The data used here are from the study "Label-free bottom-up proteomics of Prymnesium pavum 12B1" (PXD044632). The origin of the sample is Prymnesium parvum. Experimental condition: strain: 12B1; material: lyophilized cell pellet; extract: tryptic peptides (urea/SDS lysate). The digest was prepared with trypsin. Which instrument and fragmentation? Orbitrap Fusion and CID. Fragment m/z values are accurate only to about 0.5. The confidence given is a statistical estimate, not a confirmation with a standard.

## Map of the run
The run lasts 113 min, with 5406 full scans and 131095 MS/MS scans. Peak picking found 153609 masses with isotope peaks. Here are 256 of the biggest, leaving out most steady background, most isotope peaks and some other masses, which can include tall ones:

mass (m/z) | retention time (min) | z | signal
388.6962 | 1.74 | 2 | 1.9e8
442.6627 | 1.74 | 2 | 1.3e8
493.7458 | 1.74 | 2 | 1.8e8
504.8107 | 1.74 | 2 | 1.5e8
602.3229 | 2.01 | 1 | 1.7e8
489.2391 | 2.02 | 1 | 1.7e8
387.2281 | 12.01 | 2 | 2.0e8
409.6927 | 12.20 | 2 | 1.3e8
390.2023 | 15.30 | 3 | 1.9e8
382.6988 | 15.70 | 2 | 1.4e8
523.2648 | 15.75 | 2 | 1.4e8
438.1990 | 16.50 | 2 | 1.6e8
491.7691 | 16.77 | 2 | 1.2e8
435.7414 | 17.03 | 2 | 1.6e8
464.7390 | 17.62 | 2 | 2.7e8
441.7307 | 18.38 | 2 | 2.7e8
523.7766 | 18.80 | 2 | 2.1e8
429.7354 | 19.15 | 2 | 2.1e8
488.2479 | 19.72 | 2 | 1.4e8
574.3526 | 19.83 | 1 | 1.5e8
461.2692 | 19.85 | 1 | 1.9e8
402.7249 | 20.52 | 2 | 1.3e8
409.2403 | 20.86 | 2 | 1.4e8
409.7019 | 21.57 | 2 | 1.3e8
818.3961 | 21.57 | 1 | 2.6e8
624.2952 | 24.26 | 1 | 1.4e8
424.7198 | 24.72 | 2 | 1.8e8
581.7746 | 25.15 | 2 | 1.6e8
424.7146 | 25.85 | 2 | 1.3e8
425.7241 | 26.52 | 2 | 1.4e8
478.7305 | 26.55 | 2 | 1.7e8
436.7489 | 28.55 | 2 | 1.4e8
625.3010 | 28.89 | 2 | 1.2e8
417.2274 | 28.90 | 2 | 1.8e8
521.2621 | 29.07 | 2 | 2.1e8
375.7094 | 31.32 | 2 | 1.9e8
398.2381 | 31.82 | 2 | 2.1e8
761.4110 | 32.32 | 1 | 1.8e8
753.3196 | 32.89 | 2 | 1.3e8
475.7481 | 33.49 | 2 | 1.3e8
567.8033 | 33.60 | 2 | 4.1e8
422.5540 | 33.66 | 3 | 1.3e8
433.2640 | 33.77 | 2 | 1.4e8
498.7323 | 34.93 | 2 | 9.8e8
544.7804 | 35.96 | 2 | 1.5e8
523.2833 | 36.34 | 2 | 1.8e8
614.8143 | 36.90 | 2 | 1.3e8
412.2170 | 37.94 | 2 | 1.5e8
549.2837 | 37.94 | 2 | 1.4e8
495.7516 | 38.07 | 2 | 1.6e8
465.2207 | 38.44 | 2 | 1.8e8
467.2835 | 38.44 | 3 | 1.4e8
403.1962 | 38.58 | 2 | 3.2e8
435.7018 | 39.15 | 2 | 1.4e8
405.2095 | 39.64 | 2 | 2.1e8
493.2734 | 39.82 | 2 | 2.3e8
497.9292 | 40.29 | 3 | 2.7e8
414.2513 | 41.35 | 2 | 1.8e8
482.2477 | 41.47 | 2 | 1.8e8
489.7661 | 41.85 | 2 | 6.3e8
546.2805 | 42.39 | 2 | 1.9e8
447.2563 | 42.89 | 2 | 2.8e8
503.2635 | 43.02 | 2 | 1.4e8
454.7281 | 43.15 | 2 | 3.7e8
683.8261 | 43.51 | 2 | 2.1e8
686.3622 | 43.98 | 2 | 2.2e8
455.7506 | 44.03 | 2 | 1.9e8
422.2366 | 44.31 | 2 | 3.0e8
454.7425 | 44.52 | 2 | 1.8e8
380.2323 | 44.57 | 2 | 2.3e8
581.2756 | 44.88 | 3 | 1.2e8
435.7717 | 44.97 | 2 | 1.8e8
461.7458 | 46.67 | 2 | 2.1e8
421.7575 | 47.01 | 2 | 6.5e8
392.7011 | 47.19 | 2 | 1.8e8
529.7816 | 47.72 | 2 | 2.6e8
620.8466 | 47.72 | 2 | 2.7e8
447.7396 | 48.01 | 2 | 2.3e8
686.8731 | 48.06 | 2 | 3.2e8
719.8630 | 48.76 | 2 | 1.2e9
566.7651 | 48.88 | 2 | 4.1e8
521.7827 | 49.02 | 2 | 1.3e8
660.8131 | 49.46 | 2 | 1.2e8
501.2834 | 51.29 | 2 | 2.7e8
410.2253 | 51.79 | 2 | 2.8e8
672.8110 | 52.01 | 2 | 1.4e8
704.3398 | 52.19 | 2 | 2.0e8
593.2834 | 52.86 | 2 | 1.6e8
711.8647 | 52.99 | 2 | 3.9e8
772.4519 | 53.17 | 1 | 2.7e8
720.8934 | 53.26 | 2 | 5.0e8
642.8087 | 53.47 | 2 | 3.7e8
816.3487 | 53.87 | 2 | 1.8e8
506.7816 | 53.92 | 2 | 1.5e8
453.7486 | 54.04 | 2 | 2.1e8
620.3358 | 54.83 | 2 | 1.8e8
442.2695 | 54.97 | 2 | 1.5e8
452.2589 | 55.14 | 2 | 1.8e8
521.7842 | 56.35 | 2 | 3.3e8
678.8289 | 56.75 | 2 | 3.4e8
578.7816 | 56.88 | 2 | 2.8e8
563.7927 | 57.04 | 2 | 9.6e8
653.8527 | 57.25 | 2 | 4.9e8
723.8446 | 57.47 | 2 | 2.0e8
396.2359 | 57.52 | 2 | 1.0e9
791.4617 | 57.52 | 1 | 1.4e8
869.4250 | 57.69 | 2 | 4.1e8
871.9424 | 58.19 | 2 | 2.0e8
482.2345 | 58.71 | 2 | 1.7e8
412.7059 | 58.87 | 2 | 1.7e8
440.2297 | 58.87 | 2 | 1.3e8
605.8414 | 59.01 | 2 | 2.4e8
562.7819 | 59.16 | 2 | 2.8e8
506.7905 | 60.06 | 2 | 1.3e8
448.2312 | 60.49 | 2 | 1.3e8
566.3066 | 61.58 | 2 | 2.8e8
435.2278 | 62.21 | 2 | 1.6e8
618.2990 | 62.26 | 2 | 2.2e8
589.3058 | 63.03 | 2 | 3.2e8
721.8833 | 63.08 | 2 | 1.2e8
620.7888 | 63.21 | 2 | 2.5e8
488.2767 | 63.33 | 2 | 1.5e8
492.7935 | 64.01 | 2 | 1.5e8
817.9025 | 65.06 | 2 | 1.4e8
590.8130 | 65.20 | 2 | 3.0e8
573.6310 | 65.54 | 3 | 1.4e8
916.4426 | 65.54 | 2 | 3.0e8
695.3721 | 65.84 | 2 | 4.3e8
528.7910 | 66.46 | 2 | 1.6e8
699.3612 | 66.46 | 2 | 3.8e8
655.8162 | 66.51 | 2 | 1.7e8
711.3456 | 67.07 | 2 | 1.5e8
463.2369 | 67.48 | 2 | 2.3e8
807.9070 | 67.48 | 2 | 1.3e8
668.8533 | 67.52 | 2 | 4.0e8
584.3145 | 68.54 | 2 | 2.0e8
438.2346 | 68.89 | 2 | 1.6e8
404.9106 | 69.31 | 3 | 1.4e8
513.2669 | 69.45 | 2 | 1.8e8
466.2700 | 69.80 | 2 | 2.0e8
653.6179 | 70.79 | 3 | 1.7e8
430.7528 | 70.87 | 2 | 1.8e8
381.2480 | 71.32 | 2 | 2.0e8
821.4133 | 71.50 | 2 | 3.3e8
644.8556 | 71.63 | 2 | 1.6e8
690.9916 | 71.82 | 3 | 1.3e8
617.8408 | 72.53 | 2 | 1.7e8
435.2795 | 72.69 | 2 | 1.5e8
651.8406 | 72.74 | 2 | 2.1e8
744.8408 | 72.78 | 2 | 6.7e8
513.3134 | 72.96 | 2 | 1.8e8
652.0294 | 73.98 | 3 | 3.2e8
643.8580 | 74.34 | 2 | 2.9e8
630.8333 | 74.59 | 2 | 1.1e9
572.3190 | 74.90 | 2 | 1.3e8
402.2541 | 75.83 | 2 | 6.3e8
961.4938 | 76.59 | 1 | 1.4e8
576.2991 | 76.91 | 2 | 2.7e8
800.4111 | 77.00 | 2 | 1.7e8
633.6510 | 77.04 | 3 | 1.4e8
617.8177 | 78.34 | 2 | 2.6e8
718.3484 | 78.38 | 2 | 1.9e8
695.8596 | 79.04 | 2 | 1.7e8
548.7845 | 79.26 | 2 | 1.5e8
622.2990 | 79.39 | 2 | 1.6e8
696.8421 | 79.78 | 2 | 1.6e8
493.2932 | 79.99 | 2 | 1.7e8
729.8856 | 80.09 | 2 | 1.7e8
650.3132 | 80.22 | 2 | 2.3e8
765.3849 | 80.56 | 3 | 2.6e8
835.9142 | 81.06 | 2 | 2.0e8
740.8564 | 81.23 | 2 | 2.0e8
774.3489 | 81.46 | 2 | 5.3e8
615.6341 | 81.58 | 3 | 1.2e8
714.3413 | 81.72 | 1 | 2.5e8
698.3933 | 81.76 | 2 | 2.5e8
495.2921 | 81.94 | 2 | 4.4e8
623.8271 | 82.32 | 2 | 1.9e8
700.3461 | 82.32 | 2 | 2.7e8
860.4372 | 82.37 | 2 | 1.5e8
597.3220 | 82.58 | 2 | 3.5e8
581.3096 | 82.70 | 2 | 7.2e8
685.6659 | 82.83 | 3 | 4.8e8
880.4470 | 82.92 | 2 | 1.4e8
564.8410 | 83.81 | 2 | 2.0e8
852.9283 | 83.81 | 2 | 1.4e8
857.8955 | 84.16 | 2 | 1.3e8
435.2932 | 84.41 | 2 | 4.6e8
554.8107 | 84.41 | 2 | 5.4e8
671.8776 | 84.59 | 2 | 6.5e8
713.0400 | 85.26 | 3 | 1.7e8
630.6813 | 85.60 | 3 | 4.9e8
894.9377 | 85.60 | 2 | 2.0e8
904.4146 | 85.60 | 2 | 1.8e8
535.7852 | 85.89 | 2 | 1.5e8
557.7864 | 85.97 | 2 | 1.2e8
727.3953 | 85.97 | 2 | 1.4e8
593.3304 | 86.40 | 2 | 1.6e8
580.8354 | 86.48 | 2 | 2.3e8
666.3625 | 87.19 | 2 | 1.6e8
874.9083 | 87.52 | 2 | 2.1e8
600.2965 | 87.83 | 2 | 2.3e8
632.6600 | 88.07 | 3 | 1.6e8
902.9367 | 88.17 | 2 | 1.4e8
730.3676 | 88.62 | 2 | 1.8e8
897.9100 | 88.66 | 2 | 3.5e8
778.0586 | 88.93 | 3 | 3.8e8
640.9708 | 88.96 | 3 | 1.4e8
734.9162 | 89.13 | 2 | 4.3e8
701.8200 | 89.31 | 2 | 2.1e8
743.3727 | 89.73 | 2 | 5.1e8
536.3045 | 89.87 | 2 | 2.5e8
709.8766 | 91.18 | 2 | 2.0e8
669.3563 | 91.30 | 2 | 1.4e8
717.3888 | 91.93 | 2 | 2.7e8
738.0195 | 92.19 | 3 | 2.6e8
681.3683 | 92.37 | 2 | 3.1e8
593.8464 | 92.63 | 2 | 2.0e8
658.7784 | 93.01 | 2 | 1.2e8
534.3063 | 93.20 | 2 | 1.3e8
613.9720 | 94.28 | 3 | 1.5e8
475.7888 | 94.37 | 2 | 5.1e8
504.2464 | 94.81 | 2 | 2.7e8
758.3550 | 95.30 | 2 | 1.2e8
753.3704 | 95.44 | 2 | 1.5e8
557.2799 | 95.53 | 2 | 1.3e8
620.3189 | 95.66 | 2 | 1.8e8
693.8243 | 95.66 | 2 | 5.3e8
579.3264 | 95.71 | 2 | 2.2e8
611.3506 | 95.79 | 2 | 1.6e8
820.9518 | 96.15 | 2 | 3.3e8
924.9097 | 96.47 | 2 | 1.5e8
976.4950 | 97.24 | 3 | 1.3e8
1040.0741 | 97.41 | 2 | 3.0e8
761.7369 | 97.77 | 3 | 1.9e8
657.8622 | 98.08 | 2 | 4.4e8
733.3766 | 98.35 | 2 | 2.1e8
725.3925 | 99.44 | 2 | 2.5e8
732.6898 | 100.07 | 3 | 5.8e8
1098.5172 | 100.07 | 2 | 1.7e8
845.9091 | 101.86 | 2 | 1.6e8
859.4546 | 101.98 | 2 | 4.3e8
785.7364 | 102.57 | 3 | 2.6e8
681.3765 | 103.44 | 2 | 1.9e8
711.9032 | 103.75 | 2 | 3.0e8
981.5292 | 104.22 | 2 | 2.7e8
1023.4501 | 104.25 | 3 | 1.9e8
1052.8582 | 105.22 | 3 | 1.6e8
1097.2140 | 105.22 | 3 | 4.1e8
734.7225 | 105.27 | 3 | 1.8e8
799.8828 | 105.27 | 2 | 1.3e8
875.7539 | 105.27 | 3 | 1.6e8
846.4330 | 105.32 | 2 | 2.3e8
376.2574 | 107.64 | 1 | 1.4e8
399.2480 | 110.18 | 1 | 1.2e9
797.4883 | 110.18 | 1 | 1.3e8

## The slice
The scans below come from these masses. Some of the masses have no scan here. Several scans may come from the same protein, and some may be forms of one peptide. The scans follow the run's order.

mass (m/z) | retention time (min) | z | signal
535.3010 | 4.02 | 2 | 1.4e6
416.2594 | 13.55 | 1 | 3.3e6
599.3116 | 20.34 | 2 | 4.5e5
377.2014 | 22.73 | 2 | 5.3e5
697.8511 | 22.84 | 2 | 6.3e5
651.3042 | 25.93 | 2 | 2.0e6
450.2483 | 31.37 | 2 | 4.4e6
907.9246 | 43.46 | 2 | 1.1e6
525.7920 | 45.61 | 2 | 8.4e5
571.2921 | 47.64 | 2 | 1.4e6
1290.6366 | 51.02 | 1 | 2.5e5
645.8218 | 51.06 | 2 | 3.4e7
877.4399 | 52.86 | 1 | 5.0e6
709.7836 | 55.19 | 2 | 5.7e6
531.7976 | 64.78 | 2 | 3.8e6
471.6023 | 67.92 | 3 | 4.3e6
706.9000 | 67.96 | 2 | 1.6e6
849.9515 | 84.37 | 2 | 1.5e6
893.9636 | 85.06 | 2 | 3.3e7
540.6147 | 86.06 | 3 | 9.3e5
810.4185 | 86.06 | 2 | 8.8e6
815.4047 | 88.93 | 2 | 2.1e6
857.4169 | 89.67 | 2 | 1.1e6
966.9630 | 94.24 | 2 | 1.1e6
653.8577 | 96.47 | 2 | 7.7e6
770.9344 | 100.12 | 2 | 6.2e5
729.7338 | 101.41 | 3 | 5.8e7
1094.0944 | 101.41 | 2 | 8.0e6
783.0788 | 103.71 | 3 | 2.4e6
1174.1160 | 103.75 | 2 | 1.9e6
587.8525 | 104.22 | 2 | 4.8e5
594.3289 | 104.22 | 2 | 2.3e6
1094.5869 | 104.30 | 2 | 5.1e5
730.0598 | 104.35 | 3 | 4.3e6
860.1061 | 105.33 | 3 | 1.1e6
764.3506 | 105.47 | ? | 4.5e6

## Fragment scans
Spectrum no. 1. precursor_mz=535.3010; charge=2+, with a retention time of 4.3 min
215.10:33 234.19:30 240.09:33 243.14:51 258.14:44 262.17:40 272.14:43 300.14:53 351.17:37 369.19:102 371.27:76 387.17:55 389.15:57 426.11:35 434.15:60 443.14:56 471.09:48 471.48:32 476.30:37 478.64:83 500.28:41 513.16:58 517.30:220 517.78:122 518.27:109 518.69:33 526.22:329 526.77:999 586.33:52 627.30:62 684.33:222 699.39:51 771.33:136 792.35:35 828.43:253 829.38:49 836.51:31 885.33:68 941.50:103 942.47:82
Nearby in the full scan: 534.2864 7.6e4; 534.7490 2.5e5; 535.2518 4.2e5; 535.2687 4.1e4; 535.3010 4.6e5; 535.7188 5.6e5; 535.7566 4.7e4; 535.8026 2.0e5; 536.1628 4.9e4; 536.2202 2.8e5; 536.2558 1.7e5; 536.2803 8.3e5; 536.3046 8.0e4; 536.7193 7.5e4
Sequence: KIEISQHSK 99%
Interpreted peaks: y(2) (234.19), y(5) (586.33), y(7) (828.43), y(8) (941.50), b(7) (836.51), p-H2O++ (526.77), y(7) isotope (829.38)

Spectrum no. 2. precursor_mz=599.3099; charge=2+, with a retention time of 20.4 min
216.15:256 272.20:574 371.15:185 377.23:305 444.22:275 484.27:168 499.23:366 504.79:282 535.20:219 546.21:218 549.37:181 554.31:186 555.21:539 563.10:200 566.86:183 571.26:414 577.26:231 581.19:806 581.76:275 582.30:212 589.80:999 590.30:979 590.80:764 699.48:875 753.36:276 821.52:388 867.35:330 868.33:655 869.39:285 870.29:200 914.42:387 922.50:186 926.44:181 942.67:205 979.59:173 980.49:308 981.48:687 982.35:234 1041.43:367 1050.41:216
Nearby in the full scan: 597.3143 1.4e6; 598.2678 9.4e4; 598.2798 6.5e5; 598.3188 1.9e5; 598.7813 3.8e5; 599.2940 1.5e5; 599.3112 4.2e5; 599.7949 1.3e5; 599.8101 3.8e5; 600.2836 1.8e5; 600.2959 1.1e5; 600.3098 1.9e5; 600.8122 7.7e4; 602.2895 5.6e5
Sequence: no peptide assigned

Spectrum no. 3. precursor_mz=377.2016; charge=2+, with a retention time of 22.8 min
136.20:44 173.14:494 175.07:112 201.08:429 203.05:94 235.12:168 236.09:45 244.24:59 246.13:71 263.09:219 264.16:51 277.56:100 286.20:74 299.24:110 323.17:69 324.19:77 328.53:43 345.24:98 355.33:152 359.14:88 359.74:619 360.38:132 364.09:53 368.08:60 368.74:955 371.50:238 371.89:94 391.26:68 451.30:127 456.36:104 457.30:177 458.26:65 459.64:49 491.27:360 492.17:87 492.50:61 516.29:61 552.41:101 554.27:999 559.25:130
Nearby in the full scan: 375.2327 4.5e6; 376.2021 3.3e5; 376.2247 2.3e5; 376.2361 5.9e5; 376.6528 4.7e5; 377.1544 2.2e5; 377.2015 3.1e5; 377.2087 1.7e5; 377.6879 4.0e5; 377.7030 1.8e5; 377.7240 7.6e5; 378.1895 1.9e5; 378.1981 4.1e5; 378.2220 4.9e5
Sequence: none found

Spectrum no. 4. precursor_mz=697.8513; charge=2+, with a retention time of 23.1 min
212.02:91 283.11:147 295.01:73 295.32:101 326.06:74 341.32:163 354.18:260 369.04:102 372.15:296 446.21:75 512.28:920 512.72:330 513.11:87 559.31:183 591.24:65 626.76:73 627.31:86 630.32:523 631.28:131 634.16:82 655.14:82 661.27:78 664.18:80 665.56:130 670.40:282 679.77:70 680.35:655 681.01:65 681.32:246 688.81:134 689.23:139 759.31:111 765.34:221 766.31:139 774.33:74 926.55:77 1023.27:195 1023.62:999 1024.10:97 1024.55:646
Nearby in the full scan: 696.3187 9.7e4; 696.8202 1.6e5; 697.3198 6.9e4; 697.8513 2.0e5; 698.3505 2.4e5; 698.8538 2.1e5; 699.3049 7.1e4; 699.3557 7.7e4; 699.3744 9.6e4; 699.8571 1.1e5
Sequence: AAASAPPAQPSPSSR 90%
Interpreted peaks: y(4) (446.21), y(6) (630.32), y(9) (926.55), y(10) (1023.62), y(10)++ (512.28), y(12)++ (591.24), y(13)++ (627.31), b(5) (372.15), b(9) (765.34), b(4)-H2O (283.11), b(5)-H2O (354.18), p-H2O++ (688.81), y(6) isotope (631.28), b(9) isotope (766.31)

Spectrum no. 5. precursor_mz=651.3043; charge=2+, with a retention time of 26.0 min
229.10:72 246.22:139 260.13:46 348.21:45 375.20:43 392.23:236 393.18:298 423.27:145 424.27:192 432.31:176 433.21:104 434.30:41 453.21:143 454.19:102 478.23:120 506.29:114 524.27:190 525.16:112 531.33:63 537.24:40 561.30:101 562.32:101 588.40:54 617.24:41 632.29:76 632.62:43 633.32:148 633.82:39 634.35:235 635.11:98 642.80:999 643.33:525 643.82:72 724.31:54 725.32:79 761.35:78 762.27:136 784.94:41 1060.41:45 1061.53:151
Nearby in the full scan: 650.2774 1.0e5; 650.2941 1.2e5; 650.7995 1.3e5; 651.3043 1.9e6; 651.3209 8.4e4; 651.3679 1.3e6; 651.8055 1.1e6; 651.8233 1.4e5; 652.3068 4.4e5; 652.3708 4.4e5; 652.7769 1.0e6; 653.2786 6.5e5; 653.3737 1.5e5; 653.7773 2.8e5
Sequence: QLGGGGAEAEGEAR 99%
Interpreted peaks: y(2) (246.22), y(3) (375.20), y(4) (432.31), y(5) (561.30), y(6) (632.29), y(7) (761.35), y(12) (1060.41), y(2)-NH3 (229.10), b(6)-NH3 (453.21), b(7)-NH3 (524.27), b(9)-NH3 (724.31), p-H2O++ (642.80)

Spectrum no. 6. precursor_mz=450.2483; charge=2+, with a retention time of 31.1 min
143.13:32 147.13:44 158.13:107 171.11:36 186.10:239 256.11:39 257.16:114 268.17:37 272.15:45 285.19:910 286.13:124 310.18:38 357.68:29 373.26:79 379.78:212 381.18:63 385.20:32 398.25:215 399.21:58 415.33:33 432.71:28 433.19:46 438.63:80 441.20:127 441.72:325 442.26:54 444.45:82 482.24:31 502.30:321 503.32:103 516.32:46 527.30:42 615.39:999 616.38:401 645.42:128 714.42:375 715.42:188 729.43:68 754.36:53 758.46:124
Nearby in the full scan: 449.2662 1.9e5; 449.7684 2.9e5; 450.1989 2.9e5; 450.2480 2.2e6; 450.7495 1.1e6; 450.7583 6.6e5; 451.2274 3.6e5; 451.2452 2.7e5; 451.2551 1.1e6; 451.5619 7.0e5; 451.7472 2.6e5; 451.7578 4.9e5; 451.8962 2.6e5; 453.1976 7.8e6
Sequence: NAVIETPR 99%
Interpreted peaks: y(2) (272.15), y(3) (373.26), y(4) (502.30), y(5) (615.39), y(6) (714.42), y(6)++ (357.68), b(2) (186.10), b(3) (285.19), b(4) (398.25), b(5) (527.30), b(3)-NH3 (268.17), b(4)-NH3 (381.18), a(3) (257.16), a(2) or y(1)-NH3 (158.13), p-H2O++ (441.20), b(4) isotope (399.21), y(4) isotope (503.32), y(5) isotope (616.38), y(6) isotope (715.42)

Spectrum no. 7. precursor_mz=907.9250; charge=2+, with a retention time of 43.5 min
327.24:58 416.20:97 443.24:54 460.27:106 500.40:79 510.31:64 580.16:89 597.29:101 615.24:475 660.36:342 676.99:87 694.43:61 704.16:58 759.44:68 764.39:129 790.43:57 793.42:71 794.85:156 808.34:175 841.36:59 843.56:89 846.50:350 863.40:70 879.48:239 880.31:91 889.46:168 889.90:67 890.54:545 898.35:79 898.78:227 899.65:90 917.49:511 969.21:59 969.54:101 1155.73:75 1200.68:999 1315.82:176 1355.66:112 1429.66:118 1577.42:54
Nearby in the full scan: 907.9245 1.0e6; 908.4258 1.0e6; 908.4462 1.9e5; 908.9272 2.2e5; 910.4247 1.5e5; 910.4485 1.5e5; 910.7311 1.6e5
Sequence: AQGENDPSVASVEANQAK 99%
Interpreted peaks: y(4) (460.27), y(6) (660.36), y(7) (759.44), y(8) (846.50), y(9) (917.49), y(12) (1200.68), y(13) (1315.82), y(14) (1429.66), y(16)++ (808.34), b(5) (500.40), b(6) (615.24), b(9) (898.35), b(10) (969.54), b(12) (1155.73), b(14) (1355.66), y(4)-NH3 (443.24), y(17)-H2O++ (863.40), b(6)-H2O (597.29), b(7)-H2O (694.43), p-H2O++ (898.78)

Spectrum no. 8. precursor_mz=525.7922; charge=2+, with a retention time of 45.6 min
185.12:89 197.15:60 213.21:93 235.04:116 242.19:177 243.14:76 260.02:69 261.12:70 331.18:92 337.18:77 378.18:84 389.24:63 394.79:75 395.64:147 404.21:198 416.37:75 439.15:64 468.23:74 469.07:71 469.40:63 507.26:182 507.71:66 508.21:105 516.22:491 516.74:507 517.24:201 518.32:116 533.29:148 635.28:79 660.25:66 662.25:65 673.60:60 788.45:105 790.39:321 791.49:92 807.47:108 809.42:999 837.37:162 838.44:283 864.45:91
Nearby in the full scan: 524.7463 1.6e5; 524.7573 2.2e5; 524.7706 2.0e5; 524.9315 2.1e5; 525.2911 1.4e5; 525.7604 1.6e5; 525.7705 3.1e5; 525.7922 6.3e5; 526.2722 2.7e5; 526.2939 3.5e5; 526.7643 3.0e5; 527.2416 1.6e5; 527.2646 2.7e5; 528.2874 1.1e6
Sequence: LKFESDLAK 99%
Interpreted peaks: y(3) (331.18), y(5) (533.29), y(6) (662.25), y(7) (809.42), b(2) (242.19), b(3) (389.24), b(4) (518.32), p-H2O++ (516.74)

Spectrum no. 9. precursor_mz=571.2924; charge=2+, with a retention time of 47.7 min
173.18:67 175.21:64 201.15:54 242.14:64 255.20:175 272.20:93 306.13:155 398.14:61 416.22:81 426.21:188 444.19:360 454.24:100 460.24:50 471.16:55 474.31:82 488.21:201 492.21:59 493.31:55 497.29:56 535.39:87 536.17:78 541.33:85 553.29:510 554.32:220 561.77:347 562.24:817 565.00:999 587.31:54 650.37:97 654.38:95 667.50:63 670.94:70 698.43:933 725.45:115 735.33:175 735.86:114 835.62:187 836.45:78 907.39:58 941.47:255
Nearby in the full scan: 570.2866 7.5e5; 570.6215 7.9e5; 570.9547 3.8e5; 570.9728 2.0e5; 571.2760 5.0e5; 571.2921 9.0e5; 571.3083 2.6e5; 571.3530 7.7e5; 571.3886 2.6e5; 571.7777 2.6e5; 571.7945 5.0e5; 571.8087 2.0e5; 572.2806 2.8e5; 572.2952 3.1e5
Sequence: SLGGEPLPSER 99%
Interpreted peaks: y(1) (175.21), y(4) (488.21), y(6) (698.43), y(9) (941.47), b(2) (201.15), b(5) (444.19), b(6) (541.33), b(7) (654.38), b(5)-H2O (426.21), a(2) (173.18), a(5) (416.22), p-H2O++ (562.24)

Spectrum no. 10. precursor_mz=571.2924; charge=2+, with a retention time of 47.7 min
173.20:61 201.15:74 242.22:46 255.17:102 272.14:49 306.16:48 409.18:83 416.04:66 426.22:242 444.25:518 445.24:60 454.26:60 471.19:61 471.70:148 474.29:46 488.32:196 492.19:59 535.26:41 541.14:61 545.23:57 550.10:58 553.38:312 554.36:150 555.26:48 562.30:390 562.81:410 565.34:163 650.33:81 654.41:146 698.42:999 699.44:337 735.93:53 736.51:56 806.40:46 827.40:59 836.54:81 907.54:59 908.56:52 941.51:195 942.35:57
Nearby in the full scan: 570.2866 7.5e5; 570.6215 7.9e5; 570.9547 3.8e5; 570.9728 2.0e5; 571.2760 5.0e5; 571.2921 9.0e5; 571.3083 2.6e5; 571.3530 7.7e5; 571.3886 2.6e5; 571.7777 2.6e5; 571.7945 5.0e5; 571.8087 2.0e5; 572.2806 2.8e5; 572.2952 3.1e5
The same precursor as scan 9 and at about the same time. Recurring here: that scan's b(2), b(5), b(7), y(4), y(6) and y(9).
Sequence: SLGGEPLPSER 99%
Interpreted peaks: y(4) (488.32), y(6) (698.42), y(7) (827.40), y(9) (941.51), y(9)++ (471.70), b(2) (201.15), b(5) (444.25), b(7) (654.41), b(5)-H2O (426.22), a(2) (173.20), p-H2O++ (562.30), b(5) isotope (445.24), y(6) isotope (699.44), y(9) isotope (942.35)

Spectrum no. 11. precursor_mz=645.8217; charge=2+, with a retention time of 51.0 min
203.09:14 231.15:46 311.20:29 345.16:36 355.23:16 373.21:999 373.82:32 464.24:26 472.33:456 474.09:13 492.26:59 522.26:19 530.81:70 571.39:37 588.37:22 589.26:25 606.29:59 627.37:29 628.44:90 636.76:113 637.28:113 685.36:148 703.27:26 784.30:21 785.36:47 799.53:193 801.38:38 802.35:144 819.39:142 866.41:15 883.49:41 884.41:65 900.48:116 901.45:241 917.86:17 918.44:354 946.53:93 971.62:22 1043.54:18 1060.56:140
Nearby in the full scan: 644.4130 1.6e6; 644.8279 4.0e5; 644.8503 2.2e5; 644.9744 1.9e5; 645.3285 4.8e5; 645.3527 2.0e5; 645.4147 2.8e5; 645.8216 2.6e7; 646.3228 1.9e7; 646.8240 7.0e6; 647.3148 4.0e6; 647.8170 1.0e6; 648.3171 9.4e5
Sequence: TENFNGGVVPTR 99%
Interpreted peaks: y(3) (373.21), y(4) (472.33), y(5) (571.39), y(6) (628.44), y(7) (685.36), y(8) (799.53), y(9) (946.53), y(10) (1060.56), y(10)++ (530.81), b(2) (231.15), b(3) (345.16), b(4) (492.26), b(5) (606.29), b(8) (819.39), b(9) (918.44), y(3)-H2O (355.23), y(10)-NH3 (1043.54), b(5)-H2O (588.37), b(5)-NH3 (589.26), b(7)-NH3 (703.27), b(8)-H2O (801.38), b(8)-NH3 (802.35), b(9)-H2O (900.48), b(9)-NH3 (901.45), a(2) (203.09), a(4) (464.24), p-H2O++ (636.76)

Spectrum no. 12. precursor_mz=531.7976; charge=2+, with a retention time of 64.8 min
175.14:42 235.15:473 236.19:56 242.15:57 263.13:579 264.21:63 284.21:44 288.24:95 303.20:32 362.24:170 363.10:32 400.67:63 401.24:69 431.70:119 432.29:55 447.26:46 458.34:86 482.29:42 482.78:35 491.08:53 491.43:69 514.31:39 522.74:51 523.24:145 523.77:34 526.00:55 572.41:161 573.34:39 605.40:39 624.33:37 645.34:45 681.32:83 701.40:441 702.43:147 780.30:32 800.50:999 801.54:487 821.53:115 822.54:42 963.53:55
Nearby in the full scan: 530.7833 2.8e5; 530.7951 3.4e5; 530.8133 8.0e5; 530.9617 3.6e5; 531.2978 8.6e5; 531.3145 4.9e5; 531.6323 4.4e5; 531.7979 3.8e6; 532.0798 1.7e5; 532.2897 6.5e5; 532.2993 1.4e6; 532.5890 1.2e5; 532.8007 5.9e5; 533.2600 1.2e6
Sequence: VYVENGLLR 99%
Interpreted peaks: y(1) (175.14), y(2) (288.24), y(3) (401.24), y(4) (458.34), y(5) (572.41), y(6) (701.40), y(7) (800.50), y(7)++ (400.67), y(8) (963.53), y(8)++ (482.29), b(2) (263.13), b(3) (362.24), b(5) (605.40), b(6)-NH3 (645.34), a(2) (235.15), b(3) isotope (363.10), y(5) isotope (573.34), y(6) isotope (702.43), y(7) isotope (801.54)

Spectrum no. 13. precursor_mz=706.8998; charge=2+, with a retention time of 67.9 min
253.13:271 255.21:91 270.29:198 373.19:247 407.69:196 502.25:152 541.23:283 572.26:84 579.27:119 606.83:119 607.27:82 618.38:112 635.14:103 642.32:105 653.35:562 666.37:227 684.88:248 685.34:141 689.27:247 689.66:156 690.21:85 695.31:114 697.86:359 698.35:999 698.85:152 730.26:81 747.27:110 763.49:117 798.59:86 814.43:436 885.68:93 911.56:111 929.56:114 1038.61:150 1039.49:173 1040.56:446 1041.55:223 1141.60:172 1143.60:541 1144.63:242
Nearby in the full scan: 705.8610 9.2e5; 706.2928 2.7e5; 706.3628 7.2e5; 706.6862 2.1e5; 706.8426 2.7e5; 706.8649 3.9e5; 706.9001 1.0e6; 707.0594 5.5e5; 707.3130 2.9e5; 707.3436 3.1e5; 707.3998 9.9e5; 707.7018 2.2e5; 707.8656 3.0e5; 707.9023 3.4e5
Relative to scan 6, the neutral mass is about 513.30 Da heavier. The peaks in common include that scan's y(3) and y(4). Moved by the same mass: that scan's b(4) to 911.56 (b(8) here), b(5) to 1040.56 (b(9) here).
Sequence: LRPFNAVIETPR 90%
Interpreted peaks: y(3) (373.19), y(4) (502.25), y(10) (1143.60), y(10)++ (572.26), b(2) (270.29), b(8) (911.56), b(9) (1040.56), b(10) (1141.60), y(2)-NH3 (255.21), b(2)-NH3 (253.13), p-H2O++ (698.35), b(9) isotope (1041.55), y(10) isotope (1144.63)

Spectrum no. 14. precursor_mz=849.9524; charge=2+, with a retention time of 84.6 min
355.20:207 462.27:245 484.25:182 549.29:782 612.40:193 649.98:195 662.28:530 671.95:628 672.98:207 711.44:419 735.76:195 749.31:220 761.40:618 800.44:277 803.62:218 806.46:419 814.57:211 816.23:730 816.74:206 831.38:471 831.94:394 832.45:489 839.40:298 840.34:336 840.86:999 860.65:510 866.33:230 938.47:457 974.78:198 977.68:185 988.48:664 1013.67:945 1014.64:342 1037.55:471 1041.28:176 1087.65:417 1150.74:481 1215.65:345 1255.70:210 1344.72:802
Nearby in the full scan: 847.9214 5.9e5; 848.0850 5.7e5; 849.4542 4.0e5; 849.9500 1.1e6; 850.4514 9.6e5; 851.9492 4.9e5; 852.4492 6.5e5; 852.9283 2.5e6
Sequence: SPAVEQVQVVLSTEGR 99%
Interpreted peaks: y(4) (462.27), y(5) (549.29), y(6) (662.28), y(7) (761.40), y(8) (860.65), y(9) (988.48), y(10) (1087.65), y(11) (1215.65), y(12) (1344.72), y(15)++ (806.46), b(4) (355.20), b(5) (484.25), b(6) (612.40), b(7) (711.44), b(8) (839.40), b(9) (938.47), b(10) (1037.55), b(11) (1150.74), p-H2O++ (840.86)

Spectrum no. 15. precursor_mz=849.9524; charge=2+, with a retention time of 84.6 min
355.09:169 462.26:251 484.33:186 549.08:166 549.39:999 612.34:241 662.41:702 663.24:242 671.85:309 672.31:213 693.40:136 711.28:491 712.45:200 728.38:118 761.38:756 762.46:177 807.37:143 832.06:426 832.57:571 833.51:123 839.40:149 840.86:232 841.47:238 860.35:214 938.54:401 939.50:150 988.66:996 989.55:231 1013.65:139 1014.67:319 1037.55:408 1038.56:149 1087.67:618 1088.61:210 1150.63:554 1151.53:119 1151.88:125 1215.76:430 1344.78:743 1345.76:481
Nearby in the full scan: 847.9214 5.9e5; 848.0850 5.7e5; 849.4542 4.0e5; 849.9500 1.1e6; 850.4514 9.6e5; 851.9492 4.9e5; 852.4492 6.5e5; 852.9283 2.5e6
The same precursor as scan 14 and at about the same time. Recurring here: scan 14's y(4), y(5), y(6), y(7), y(9), y(10), y(11) and y(12).
Sequence: SPAVEQVQVVLSTEGR 99%
Interpreted peaks: y(4) (462.26), y(5) (549.39), y(6) (662.41), y(7) (761.38), y(9) (988.66), y(10) (1087.67), y(11) (1215.76), y(12) (1344.78), b(4) (355.09), b(5) (484.33), b(6) (612.34), b(7) (711.28), b(8) (839.40), b(9) (938.54), b(10) (1037.55), b(11) (1150.63), b(7)-H2O (693.40), p-H2O++ (840.86), y(6) isotope (663.24), b(7) isotope (712.45), y(7) isotope (762.46), b(9) isotope (939.50), y(9) isotope (989.55), b(10) isotope (1038.56), y(10) isotope (1088.61), b(11) isotope (1151.53), y(12) isotope (1345.76)

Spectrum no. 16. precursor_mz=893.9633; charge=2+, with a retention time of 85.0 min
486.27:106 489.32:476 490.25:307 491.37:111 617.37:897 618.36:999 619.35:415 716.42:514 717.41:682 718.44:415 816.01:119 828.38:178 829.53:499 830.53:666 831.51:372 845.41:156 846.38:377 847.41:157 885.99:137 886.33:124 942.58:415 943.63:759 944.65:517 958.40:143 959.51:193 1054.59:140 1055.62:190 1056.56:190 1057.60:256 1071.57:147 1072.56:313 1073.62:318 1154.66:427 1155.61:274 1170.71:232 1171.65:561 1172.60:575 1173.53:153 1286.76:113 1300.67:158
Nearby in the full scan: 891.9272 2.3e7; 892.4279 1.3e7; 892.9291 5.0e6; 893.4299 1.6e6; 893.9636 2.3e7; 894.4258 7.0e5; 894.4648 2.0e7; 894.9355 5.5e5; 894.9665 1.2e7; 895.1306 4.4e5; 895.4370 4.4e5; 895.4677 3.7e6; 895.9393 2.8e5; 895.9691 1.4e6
Sequence: SAQDTDNILLVQGGSLR 90%
Interpreted peaks: y(5) (489.32), y(6) (617.37), y(7) (716.42), y(8) (829.53), y(9) (942.58), y(10) (1055.62), b(6) (618.36), b(8) (845.41), b(9) (958.40), b(10) (1071.57), b(11) (1170.71), b(5)-NH3 (486.27), b(8)-NH3 (828.38), b(10)-NH3 (1054.59), b(6) isotope (619.35)

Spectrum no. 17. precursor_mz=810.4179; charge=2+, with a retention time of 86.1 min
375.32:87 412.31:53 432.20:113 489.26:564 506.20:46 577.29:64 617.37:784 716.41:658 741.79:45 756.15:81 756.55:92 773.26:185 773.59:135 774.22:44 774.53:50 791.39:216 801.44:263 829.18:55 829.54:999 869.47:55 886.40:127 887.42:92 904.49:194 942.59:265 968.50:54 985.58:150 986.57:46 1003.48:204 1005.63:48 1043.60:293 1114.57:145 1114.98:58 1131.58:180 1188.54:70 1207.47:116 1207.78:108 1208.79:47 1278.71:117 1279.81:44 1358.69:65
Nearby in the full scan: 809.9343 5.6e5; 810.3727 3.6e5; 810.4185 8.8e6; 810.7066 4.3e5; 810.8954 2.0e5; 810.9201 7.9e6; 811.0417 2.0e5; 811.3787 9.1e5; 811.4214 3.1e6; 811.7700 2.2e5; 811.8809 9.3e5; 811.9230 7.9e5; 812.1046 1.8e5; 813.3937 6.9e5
Sequence: FNDEATILVQGGSLR 99%
Interpreted peaks: y(3) (375.32), y(4) (432.20), y(5) (489.26), y(6) (617.37), y(7) (716.41), y(8) (829.54), y(9) (942.59), y(10) (1043.60), y(13) (1358.69), b(4) (506.20), b(5) (577.29), b(7) (791.39), b(8) (904.49), b(9) (1003.48), b(10) (1131.58), b(11) (1188.54), b(7)-H2O (773.26), b(8)-H2O (886.40), b(9)-H2O (985.58), y(11) or b(10)-NH3 (1114.57), p-H2O++ (801.44)

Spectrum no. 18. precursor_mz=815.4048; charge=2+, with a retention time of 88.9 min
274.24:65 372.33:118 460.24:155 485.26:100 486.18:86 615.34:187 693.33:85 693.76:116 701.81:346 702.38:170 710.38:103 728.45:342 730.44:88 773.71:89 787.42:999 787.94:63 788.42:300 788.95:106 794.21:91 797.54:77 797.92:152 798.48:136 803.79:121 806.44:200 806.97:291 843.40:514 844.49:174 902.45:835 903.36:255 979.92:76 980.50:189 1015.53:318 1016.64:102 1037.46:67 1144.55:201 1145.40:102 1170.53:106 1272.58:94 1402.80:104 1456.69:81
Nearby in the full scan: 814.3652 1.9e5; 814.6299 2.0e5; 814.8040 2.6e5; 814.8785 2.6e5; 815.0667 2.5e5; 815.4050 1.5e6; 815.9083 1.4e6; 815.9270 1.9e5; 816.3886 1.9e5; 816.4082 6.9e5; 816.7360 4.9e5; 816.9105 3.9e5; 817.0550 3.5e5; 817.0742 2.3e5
Sequence: LMLQELDPTEGEVR 99%
Interpreted peaks: y(2) (274.24), y(4) (460.24), y(7) (787.42), y(8) (902.45), y(9) (1015.53), y(10) (1144.55), y(11) (1272.58), y(12)++ (693.33), b(5) (615.34), b(6) (728.45), b(7) (843.40), b(10) (1170.53), b(6)-H2O (710.38), p-H2O++ (806.44), b(7) isotope (844.49), y(8) isotope (903.36), y(9) isotope (1016.64), y(10) isotope (1145.40)

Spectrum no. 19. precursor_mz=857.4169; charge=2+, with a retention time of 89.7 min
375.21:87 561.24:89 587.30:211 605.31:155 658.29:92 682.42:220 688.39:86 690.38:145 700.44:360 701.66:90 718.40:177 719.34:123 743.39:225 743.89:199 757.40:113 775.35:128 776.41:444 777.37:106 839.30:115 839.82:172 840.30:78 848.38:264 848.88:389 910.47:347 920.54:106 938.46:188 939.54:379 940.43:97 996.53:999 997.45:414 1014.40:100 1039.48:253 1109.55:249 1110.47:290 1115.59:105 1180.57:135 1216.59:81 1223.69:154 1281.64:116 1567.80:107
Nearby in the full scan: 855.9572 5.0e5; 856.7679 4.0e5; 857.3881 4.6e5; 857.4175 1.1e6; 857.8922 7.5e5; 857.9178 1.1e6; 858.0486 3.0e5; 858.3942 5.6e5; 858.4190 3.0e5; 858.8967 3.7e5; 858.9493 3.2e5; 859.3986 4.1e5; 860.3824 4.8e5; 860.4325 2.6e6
Sequence: STLMTALGYGTNEDIK 99%
Interpreted peaks: y(3) (375.21), y(6) (719.34), y(7) (776.41), y(8) (939.54), y(9) (996.53), y(10) (1109.55), y(11) (1180.57), y(12) (1281.64), b(6) (605.31), b(7) (718.40), b(8) (775.35), b(9) (938.46), b(15) (1567.80), b(6)-H2O (587.30), b(7)-H2O (700.44), b(8)-H2O (757.40), b(9)-H2O (920.54), a(7) (690.38), a(9) (910.47), p-H2O++ (848.88), y(7) isotope (777.37), y(8) isotope (940.43), y(9) isotope (997.45)

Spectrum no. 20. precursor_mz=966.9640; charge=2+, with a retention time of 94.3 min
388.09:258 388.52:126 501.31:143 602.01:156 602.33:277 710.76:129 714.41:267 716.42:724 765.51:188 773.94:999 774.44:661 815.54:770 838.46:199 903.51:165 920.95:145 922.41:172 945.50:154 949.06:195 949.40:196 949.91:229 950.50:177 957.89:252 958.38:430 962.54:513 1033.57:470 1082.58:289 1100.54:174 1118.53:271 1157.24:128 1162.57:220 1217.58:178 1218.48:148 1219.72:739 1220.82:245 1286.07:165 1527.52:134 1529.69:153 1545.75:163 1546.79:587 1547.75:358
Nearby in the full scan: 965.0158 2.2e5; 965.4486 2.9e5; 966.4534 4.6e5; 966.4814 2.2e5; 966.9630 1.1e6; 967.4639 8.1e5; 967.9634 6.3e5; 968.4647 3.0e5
Sequence: GEAEPTEGEAFVNTIVNR 99%
Interpreted peaks: y(3) (388.09), y(4) (501.31), y(5) (602.33), y(6) (716.42), y(7) (815.54), y(8) (962.54), y(9) (1033.57), y(10) (1162.57), y(11) (1219.72), y(14) (1546.79), y(14)++ (773.94), y(15)++ (838.46), b(7) (714.41), b(11) (1118.53), b(12) (1217.58), b(15) (1545.75), y(8)-NH3 (945.50), y(14)-NH3 (1529.69), b(11)-H2O (1100.54), p-H2O++ (958.38), b(12) isotope (1218.48), y(11) isotope (1220.82), y(14) isotope (1547.75)

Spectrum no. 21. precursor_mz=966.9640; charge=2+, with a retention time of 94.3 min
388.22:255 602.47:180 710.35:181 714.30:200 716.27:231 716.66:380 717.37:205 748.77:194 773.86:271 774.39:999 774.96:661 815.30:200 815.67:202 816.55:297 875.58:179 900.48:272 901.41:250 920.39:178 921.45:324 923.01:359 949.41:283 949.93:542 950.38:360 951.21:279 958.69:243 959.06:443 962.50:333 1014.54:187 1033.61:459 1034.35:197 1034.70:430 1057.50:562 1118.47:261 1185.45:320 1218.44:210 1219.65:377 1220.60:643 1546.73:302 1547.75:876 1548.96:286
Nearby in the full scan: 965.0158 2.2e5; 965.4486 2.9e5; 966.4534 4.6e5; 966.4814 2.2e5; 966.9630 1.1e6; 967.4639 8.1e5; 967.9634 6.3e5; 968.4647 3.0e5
Same precursor as scan 20 and at about the same time. Recurring here: that scan's y(5), y(6), y(7), y(8), y(9), y(11), y(14) and y(14)++.
Sequence: GEAEPTEGEAFVNTIVNR 90%
Interpreted peaks: y(3) (388.22), y(5) (602.47), y(6) (716.27), y(7) (815.67), y(8) (962.50), y(9) (1033.61), y(11) (1219.65), y(14) (1546.73), y(14)++ (774.39), b(7) (714.30), b(9) (900.48), b(11) (1118.47)

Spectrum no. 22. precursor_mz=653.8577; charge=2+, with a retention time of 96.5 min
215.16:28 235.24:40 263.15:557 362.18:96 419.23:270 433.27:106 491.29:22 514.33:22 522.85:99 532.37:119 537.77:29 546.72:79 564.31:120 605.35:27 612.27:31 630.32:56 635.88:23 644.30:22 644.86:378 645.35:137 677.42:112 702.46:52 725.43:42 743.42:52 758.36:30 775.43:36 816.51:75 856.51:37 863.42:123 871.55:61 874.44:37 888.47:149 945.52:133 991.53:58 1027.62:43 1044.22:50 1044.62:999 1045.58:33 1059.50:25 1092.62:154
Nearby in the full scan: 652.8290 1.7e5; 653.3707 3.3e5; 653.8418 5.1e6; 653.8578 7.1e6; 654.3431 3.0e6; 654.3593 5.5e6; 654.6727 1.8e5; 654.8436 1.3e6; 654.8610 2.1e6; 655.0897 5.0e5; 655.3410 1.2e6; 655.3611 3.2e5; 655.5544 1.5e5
Compared with scan 12, this peptide measures about 244.12 Da heavier. The peaks in common include that scan's b(3) and b(5). Shifted by that mass: that scan's y(1) to 419.23 (y(3) here), y(2) to 532.37 (y(4) here), y(4) to 702.46 (y(6) here), y(5) to 816.51 (y(7) here), y(6) to 945.52 (y(8) here).
Sequence: VYVENGLLRPF 99%
Interpreted peaks: y(3) (419.23), y(4) (532.37), y(6) (702.46), y(7) (816.51), y(8) (945.52), y(9) (1044.62), b(3) (362.18), b(4) (491.29), b(5) (605.35), b(7) (775.43), b(8) (888.47), b(6)-H2O (644.30), b(7)-NH3 (758.36), b(8)-NH3 (871.55), a(2) (235.24), y(2) or b(2) (263.15), y(9)++ or b(9)++ (522.85), p-H2O++ (644.86), y(9) isotope (1045.58)

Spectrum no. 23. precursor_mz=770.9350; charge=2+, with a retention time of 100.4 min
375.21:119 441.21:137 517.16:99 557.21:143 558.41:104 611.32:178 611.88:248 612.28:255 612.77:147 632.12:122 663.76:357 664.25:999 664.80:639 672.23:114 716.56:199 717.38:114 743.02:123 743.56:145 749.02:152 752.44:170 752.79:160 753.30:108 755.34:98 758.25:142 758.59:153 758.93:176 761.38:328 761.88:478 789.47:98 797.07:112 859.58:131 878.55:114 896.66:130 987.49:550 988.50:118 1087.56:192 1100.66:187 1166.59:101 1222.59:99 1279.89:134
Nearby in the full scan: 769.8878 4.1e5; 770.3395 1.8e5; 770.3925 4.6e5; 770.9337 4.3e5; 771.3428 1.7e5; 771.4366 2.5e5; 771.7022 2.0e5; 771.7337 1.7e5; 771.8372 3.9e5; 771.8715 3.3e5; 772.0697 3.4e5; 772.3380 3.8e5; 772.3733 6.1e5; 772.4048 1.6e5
Sequence: LVDILDVQQAALSR 99%
Interpreted peaks: y(3) (375.21), y(5) (517.16), y(9) (987.49), y(10) (1100.66), y(12)++ (664.80), b(4) (441.21), b(8) (896.66), b(11) (1166.59), b(12) (1279.89), b(8)-H2O (878.55), p-H2O++ (761.88), y(9) isotope (988.50)

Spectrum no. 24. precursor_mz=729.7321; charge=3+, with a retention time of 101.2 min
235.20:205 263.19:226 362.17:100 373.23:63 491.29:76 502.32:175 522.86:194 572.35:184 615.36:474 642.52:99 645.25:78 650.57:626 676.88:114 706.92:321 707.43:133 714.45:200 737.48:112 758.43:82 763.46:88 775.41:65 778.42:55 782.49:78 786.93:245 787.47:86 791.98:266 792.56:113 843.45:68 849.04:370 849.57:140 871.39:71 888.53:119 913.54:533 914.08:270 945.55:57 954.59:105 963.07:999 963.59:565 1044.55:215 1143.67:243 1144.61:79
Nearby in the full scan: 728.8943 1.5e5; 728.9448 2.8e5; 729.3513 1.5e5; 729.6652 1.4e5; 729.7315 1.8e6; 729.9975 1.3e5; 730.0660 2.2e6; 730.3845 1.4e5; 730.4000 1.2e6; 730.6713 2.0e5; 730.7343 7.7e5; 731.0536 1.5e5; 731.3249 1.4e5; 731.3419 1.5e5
Relative to scan 13, the neutral mass is about 774.39 Da heavier. Shared peaks include scan 13's y(3), y(4), y(10) and y(10)++.
Sequence: VYVENGLLRPFNAVIETPR 99%
Interpreted peaks: y(3) (373.23), y(4) (502.32), y(5) (615.36), y(6) (714.45), y(10) (1143.67), y(10)++ (572.35), y(11)++ (650.57), y(12)++ (706.92), y(13)++ (763.46), y(14)++ (791.98), y(15)++ (849.04), y(16)++ (913.54), y(17)++ (963.07), y(17)+++ (642.52), b(2) (263.19), b(3) (362.17), b(4) (491.29), b(7) (775.41), b(8) (888.53), b(9)++ (522.86), b(13)++ (737.48), b(14)++ (786.93), b(15)++ (843.45), b(7)-NH3 (758.43), b(8)-NH3 (871.39), a(2) (235.20), b(9) or y(18)++ (1044.55), y(10) isotope (1144.61)

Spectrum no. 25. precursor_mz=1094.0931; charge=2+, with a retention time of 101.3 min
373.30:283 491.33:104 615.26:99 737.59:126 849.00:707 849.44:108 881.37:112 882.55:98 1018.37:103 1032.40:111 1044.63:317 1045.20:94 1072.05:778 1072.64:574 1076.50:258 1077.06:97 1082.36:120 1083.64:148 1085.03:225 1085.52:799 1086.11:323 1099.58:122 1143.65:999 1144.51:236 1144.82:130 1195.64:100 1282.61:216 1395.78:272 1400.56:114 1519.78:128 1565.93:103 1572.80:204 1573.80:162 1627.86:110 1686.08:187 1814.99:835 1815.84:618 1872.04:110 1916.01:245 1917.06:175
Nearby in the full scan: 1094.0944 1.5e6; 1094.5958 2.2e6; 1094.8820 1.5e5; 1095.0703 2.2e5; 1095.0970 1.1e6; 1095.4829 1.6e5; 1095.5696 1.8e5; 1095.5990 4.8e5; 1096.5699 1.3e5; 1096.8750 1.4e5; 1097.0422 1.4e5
The same neutral mass as scan 24, at another charge and at about the same time. Recurring here: scan 24's b(4), b(13)++, y(3), y(5), y(10) and y(15)++.
Sequence: VYVENGLLRPFNAVIETPR 90%
Interpreted peaks: y(3) (373.30), y(5) (615.26), y(10) (1143.65), y(15)++ (849.00), b(4) (491.33), b(9) (1044.63), b(13)++ (737.59), b(14) (1572.80), b(15) (1686.08), b(16) (1814.99), b(17) (1916.01), y(12)-NH3 (1395.78), y(14)-NH3 (1565.93), p-H2O++ (1085.52), y(10) isotope (1144.51), b(14) isotope (1573.80), b(16) isotope (1815.84), b(17) isotope (1917.06)

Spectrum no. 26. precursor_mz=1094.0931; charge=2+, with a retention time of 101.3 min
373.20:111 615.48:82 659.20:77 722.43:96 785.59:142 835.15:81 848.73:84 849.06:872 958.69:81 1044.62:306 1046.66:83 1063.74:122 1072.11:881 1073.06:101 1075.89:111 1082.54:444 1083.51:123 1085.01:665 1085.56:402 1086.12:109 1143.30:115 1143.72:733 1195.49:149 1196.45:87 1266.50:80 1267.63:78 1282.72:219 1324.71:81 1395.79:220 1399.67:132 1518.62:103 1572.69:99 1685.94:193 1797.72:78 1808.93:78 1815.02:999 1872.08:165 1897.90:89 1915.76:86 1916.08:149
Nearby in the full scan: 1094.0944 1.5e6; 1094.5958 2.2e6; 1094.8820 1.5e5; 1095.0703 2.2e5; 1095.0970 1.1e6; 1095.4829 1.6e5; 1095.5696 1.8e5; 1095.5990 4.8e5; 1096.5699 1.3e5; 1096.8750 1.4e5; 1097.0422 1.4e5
The same precursor as scan 25 and at about the same time. Shared peaks include scan 25's b(14), b(15), b(16), b(17), y(3), y(5), y(10) and y(15)++.
Sequence: VYVENGLLRPFNAVIETPR 90%
Interpreted peaks: y(3) (373.20), y(5) (615.48), y(7) (785.59), y(9) (1046.66), y(10) (1143.72), y(15)++ (849.06), b(9) (1044.62), b(14) (1572.69), b(15) (1685.94), b(16) (1815.02), b(17) (1916.08), b(17)++ (958.69), y(11)-NH3 (1282.72), y(12)-NH3 (1395.79), y(16)-NH3 (1808.93), b(16)-NH3 (1797.72), b(17)-H2O (1897.90), p-H2O++ (1085.01)

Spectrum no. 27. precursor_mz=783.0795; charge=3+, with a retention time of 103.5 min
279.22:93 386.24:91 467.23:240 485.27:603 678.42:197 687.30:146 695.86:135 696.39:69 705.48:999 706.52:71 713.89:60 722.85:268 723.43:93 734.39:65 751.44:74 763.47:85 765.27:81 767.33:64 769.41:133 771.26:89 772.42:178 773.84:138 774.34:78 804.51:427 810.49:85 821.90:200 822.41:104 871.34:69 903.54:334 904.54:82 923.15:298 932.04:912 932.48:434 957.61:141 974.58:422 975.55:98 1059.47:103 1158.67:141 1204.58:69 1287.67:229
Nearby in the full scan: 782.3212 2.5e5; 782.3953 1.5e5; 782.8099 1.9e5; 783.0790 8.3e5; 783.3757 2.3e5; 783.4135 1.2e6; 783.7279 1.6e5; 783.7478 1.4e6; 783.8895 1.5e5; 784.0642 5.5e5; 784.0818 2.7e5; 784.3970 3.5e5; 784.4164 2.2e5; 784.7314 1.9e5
Sequence: VVNTAPVEFPM(ox)TAAVVPFTVNK 90%
Interpreted peaks: y(6) (705.48), y(7) (804.51), y(8) (903.54), y(9) (974.58), y(13)++ (695.86), y(14)++ (769.41), y(17)++ (932.04), b(5) (485.27), b(8) (810.49), b(14)++ (722.85), b(15)++ (772.42), b(16)++ (821.90), y(17)-H2O++ (923.15), b(5)-H2O (467.23), b(13)-H2O++ (678.42), b(14)-H2O++ (713.89), b(15)-H2O++ (763.47), a(4) (386.24), b(9) or y(9)-NH3 (957.61), y(6) isotope (706.52), y(8) isotope (904.54), y(9) isotope (975.55)

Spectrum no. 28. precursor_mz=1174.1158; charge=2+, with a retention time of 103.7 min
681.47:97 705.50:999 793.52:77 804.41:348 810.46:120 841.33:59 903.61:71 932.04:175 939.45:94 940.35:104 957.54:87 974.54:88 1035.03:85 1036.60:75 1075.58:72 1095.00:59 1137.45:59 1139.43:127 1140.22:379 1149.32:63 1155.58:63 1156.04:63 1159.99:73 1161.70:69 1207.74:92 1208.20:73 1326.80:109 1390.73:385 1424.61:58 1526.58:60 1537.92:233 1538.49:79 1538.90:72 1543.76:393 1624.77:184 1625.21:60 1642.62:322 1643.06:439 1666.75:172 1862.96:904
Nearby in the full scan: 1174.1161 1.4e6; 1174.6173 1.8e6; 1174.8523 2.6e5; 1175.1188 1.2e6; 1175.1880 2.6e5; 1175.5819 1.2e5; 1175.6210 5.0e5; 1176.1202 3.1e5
The same neutral mass as scan 27, in a different charge state and at about the same time. Shared peaks include that scan's b(8), y(6), y(7), y(8), y(9) and y(17)++.
Sequence: VVNTAPVEFPM(ox)TAAVVPFTVNK 90%
Interpreted peaks: y(6) (705.50), y(7) (804.41), y(8) (903.61), y(9) (974.54), y(13) (1390.73), y(14) (1537.92), y(15) (1666.75), y(17) (1862.96), y(17)++ (932.04), b(7) (681.47), b(8) (810.46), b(9) (957.54), b(15) (1543.76), b(8)-NH3 (793.52), b(9)-H2O (939.45), b(9)-NH3 (940.35), b(10)-H2O (1036.60), b(16)-H2O (1624.77)

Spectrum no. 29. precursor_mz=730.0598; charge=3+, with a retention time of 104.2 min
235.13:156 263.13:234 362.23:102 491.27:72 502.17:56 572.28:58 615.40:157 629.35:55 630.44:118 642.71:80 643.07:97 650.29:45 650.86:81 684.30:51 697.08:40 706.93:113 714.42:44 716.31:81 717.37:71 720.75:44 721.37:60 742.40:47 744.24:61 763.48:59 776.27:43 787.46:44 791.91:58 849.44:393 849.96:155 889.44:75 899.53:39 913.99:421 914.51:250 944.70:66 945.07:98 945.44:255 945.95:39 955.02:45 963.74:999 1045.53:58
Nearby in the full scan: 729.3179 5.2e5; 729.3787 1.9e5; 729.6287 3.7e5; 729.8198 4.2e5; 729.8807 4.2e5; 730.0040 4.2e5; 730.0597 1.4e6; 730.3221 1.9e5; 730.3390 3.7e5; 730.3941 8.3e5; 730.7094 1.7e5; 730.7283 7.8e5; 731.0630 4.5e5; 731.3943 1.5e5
Compared with scan 24, the neutral mass is about 0.98 Da heavier. Recurring here: that scan's y(5), y(6), y(11)++, y(12)++, y(13)++, y(14)++, y(15)++ and y(16)++.
Sequence: VYVEN(deam)GLLRPFNAVIETPR 98%
Interpreted peaks: y(4) (502.17), y(5) (615.40), y(6) (714.42), y(8) (899.53), y(11)++ (650.86), y(12)++ (706.93), y(13)++ (763.48), y(14)++ (791.91), y(15)++ (849.44), y(16)++ (913.99), y(17)++ (963.74), y(17)+++ (643.07), b(2) (263.13), b(3) (362.23), b(4) (491.27), b(7) (776.27), b(8) (889.44), b(9) (1045.53), b(14)++ (787.46), a(2) (235.13)

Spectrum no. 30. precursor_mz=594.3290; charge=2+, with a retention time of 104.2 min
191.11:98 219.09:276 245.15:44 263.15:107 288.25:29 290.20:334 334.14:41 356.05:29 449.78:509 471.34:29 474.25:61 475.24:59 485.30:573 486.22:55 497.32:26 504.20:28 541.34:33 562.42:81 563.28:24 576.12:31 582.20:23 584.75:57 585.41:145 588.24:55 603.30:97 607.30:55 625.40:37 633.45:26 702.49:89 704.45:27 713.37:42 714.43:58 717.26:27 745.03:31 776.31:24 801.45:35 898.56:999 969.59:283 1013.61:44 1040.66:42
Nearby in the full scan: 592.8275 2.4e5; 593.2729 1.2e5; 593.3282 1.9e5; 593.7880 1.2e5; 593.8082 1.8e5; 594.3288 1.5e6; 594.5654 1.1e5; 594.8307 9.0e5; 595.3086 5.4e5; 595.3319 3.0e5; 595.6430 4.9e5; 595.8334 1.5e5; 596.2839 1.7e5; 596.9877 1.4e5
Sequence: FAAPVVEWLR 99%
Interpreted peaks: y(2) (288.25), y(3) (474.25), y(4) (603.30), y(5) (702.49), y(6) (801.45), y(7) (898.56), y(7)++ (449.78), y(8) (969.59), y(8)++ (485.30), y(9) (1040.66), b(2) (219.09), b(3) (290.20), b(7) (714.43), b(9) (1013.61), a(2) (191.11)

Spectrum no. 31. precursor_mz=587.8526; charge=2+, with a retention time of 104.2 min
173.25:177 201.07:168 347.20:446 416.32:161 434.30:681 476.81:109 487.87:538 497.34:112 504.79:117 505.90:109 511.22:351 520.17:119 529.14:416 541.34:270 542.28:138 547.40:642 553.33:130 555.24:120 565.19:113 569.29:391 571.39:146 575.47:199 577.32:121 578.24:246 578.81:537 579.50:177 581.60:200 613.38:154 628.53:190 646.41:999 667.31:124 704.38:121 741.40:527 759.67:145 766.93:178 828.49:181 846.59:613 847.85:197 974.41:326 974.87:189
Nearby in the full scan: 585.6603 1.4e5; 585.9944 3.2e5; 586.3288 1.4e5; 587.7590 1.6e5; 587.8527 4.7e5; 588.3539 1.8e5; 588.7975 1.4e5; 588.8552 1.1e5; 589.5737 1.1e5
Sequence: SLQSLVLSSLK 99%
Interpreted peaks: y(3) (347.20), y(4) (434.30), y(5) (547.40), y(6) (646.41), y(7) (759.67), y(8) (846.59), y(9) (974.41), y(9)++ (487.87), b(2) (201.07), b(4) (416.32), b(5) (529.14), b(7) (741.40), b(8) (828.49), b(5)-H2O (511.22), a(2) (173.25), b(6) or y(6)-H2O (628.53), p-H2O++ (578.81)

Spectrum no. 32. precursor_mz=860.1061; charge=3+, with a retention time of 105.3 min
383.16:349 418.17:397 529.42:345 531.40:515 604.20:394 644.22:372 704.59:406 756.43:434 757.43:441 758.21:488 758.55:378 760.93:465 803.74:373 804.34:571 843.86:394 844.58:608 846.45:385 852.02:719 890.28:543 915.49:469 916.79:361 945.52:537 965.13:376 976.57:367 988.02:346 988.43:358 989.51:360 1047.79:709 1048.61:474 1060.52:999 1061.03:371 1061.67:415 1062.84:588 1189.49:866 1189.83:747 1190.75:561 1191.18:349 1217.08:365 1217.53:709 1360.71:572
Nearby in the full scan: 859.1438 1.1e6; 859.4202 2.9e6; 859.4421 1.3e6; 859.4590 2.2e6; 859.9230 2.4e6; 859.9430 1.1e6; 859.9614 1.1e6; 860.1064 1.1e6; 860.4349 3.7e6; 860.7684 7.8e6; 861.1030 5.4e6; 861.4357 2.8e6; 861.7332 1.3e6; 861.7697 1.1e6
Sequence: not identified

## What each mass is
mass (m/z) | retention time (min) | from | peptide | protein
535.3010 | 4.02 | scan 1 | KIEISQHSK | 60S ribosomal protein L37a (A0AB34ICC6)
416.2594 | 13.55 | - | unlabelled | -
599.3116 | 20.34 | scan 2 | unlabelled | -
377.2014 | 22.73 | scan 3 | unlabelled | -
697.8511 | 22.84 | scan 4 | AAASAPPAQPSPSSR | Uncharacterized protein (A0AB34K0N2)
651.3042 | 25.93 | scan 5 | QLGGGGAEAEGEAR | ATP-dependent transporter ycf16 (A0AB34IGX6)
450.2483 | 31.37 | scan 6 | NAVIETPR | Uncharacterized protein (A0AB34J7X5)
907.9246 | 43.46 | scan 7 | AQGENDPSVASVEANQAK | Uncharacterized protein (A0AB34K0N2)
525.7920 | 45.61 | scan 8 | LKFESDLAK | ATP-dependent transporter ycf16 (A0AB34IGX6)
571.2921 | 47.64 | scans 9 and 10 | SLGGEPLPSER | Uncharacterized protein (A0AB34K0N2)
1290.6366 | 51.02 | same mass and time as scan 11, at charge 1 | TENFNGGVVPTR | Uncharacterized protein (A0AB34J7X5)
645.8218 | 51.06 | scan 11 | TENFNGGVVPTR | Uncharacterized protein (A0AB34J7X5)
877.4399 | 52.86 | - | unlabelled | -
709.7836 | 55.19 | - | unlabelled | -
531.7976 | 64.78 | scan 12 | VYVENGLLR | Uncharacterized protein (A0AB34J7X5)
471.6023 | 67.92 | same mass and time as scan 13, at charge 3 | LRPFNAVIETPR | Uncharacterized protein (A0AB34J7X5)
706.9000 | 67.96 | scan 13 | LRPFNAVIETPR | Uncharacterized protein (A0AB34J7X5)
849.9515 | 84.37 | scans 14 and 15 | SPAVEQVQVVLSTEGR | Uncharacterized protein (A0AB34J7X5)
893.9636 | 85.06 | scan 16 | SAQDTDNILLVQGGSLR | Uncharacterized protein (A0AB34J7X5)
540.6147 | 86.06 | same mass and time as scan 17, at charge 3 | FNDEATILVQGGSLR | a variant or close relative of Uncharacterized protein (A0AB34J7X5)
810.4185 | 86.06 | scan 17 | FNDEATILVQGGSLR | a variant or close relative of Uncharacterized protein (A0AB34J7X5)
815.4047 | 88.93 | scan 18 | LMLQELDPTEGEVR | ATP-dependent transporter ycf16 (A0AB34IGX6)
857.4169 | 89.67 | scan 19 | STLMTALGYGTNEDIK | ATP-dependent transporter ycf16 (A0AB34IGX6)
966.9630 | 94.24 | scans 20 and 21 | GEAEPTEGEAFVNTIVNR | Uncharacterized protein (A0AB34K0N2)
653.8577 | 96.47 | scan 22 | VYVENGLLRPF | Uncharacterized protein (A0AB34J7X5)
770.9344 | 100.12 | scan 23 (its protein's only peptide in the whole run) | LVDILDVQQAALSR | MIT domain-containing protein (A0AB34JSD7) (rests on one peptide)
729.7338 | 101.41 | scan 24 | VYVENGLLRPFNAVIETPR | Uncharacterized protein (A0AB34J7X5)
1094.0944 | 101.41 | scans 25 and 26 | VYVENGLLRPFNAVIETPR | Uncharacterized protein (A0AB34J7X5)
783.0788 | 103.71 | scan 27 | VVNTAPVEFPM(ox)TAAVVPFTVNK | Uncharacterized protein (A0AB34J7X5)
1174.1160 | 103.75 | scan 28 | VVNTAPVEFPM(ox)TAAVVPFTVNK | Uncharacterized protein (A0AB34J7X5)
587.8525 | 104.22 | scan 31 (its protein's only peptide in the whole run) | SLQSLVLSSLK | Actin-related protein 8 (A0AB34JZQ5) (rests on one peptide)
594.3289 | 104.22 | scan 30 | FAAPVVEWLR | ATP-dependent transporter ycf16 (A0AB34IGX6)
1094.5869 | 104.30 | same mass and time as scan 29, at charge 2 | VYVEN(deam)GLLRPFNAVIETPR | Uncharacterized protein (A0AB34J7X5)
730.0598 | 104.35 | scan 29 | VYVEN(deam)GLLRPFNAVIETPR | Uncharacterized protein (A0AB34J7X5)
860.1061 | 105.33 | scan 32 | unlabelled | -
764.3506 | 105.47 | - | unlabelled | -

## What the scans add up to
- Scans 4, 7, 9, 10, 20 and 21: 4 peptides of Uncharacterized protein (AB1Y20_009415, A0AB34K0N2). These scans cover residues 108-140, 369-379 and 513-530 of its 615 residues.
- Scans 5, 8, 18, 19 and 30: 5 peptides of ATP-dependent transporter ycf16 (AB1Y20_014080, A0AB34IGX6). These scans cover residues 46-61, 436-449, 708-716, 773-786 and 864-873 of its 883 residues.
- Scans 6, 11, 12, 13, 14, 15, 16, 17, 22, 24, 25, 26, 27, 28 and 29: 10 peptides of Uncharacterized protein (AB1Y20_003877, A0AB34J7X5) or of its close relatives.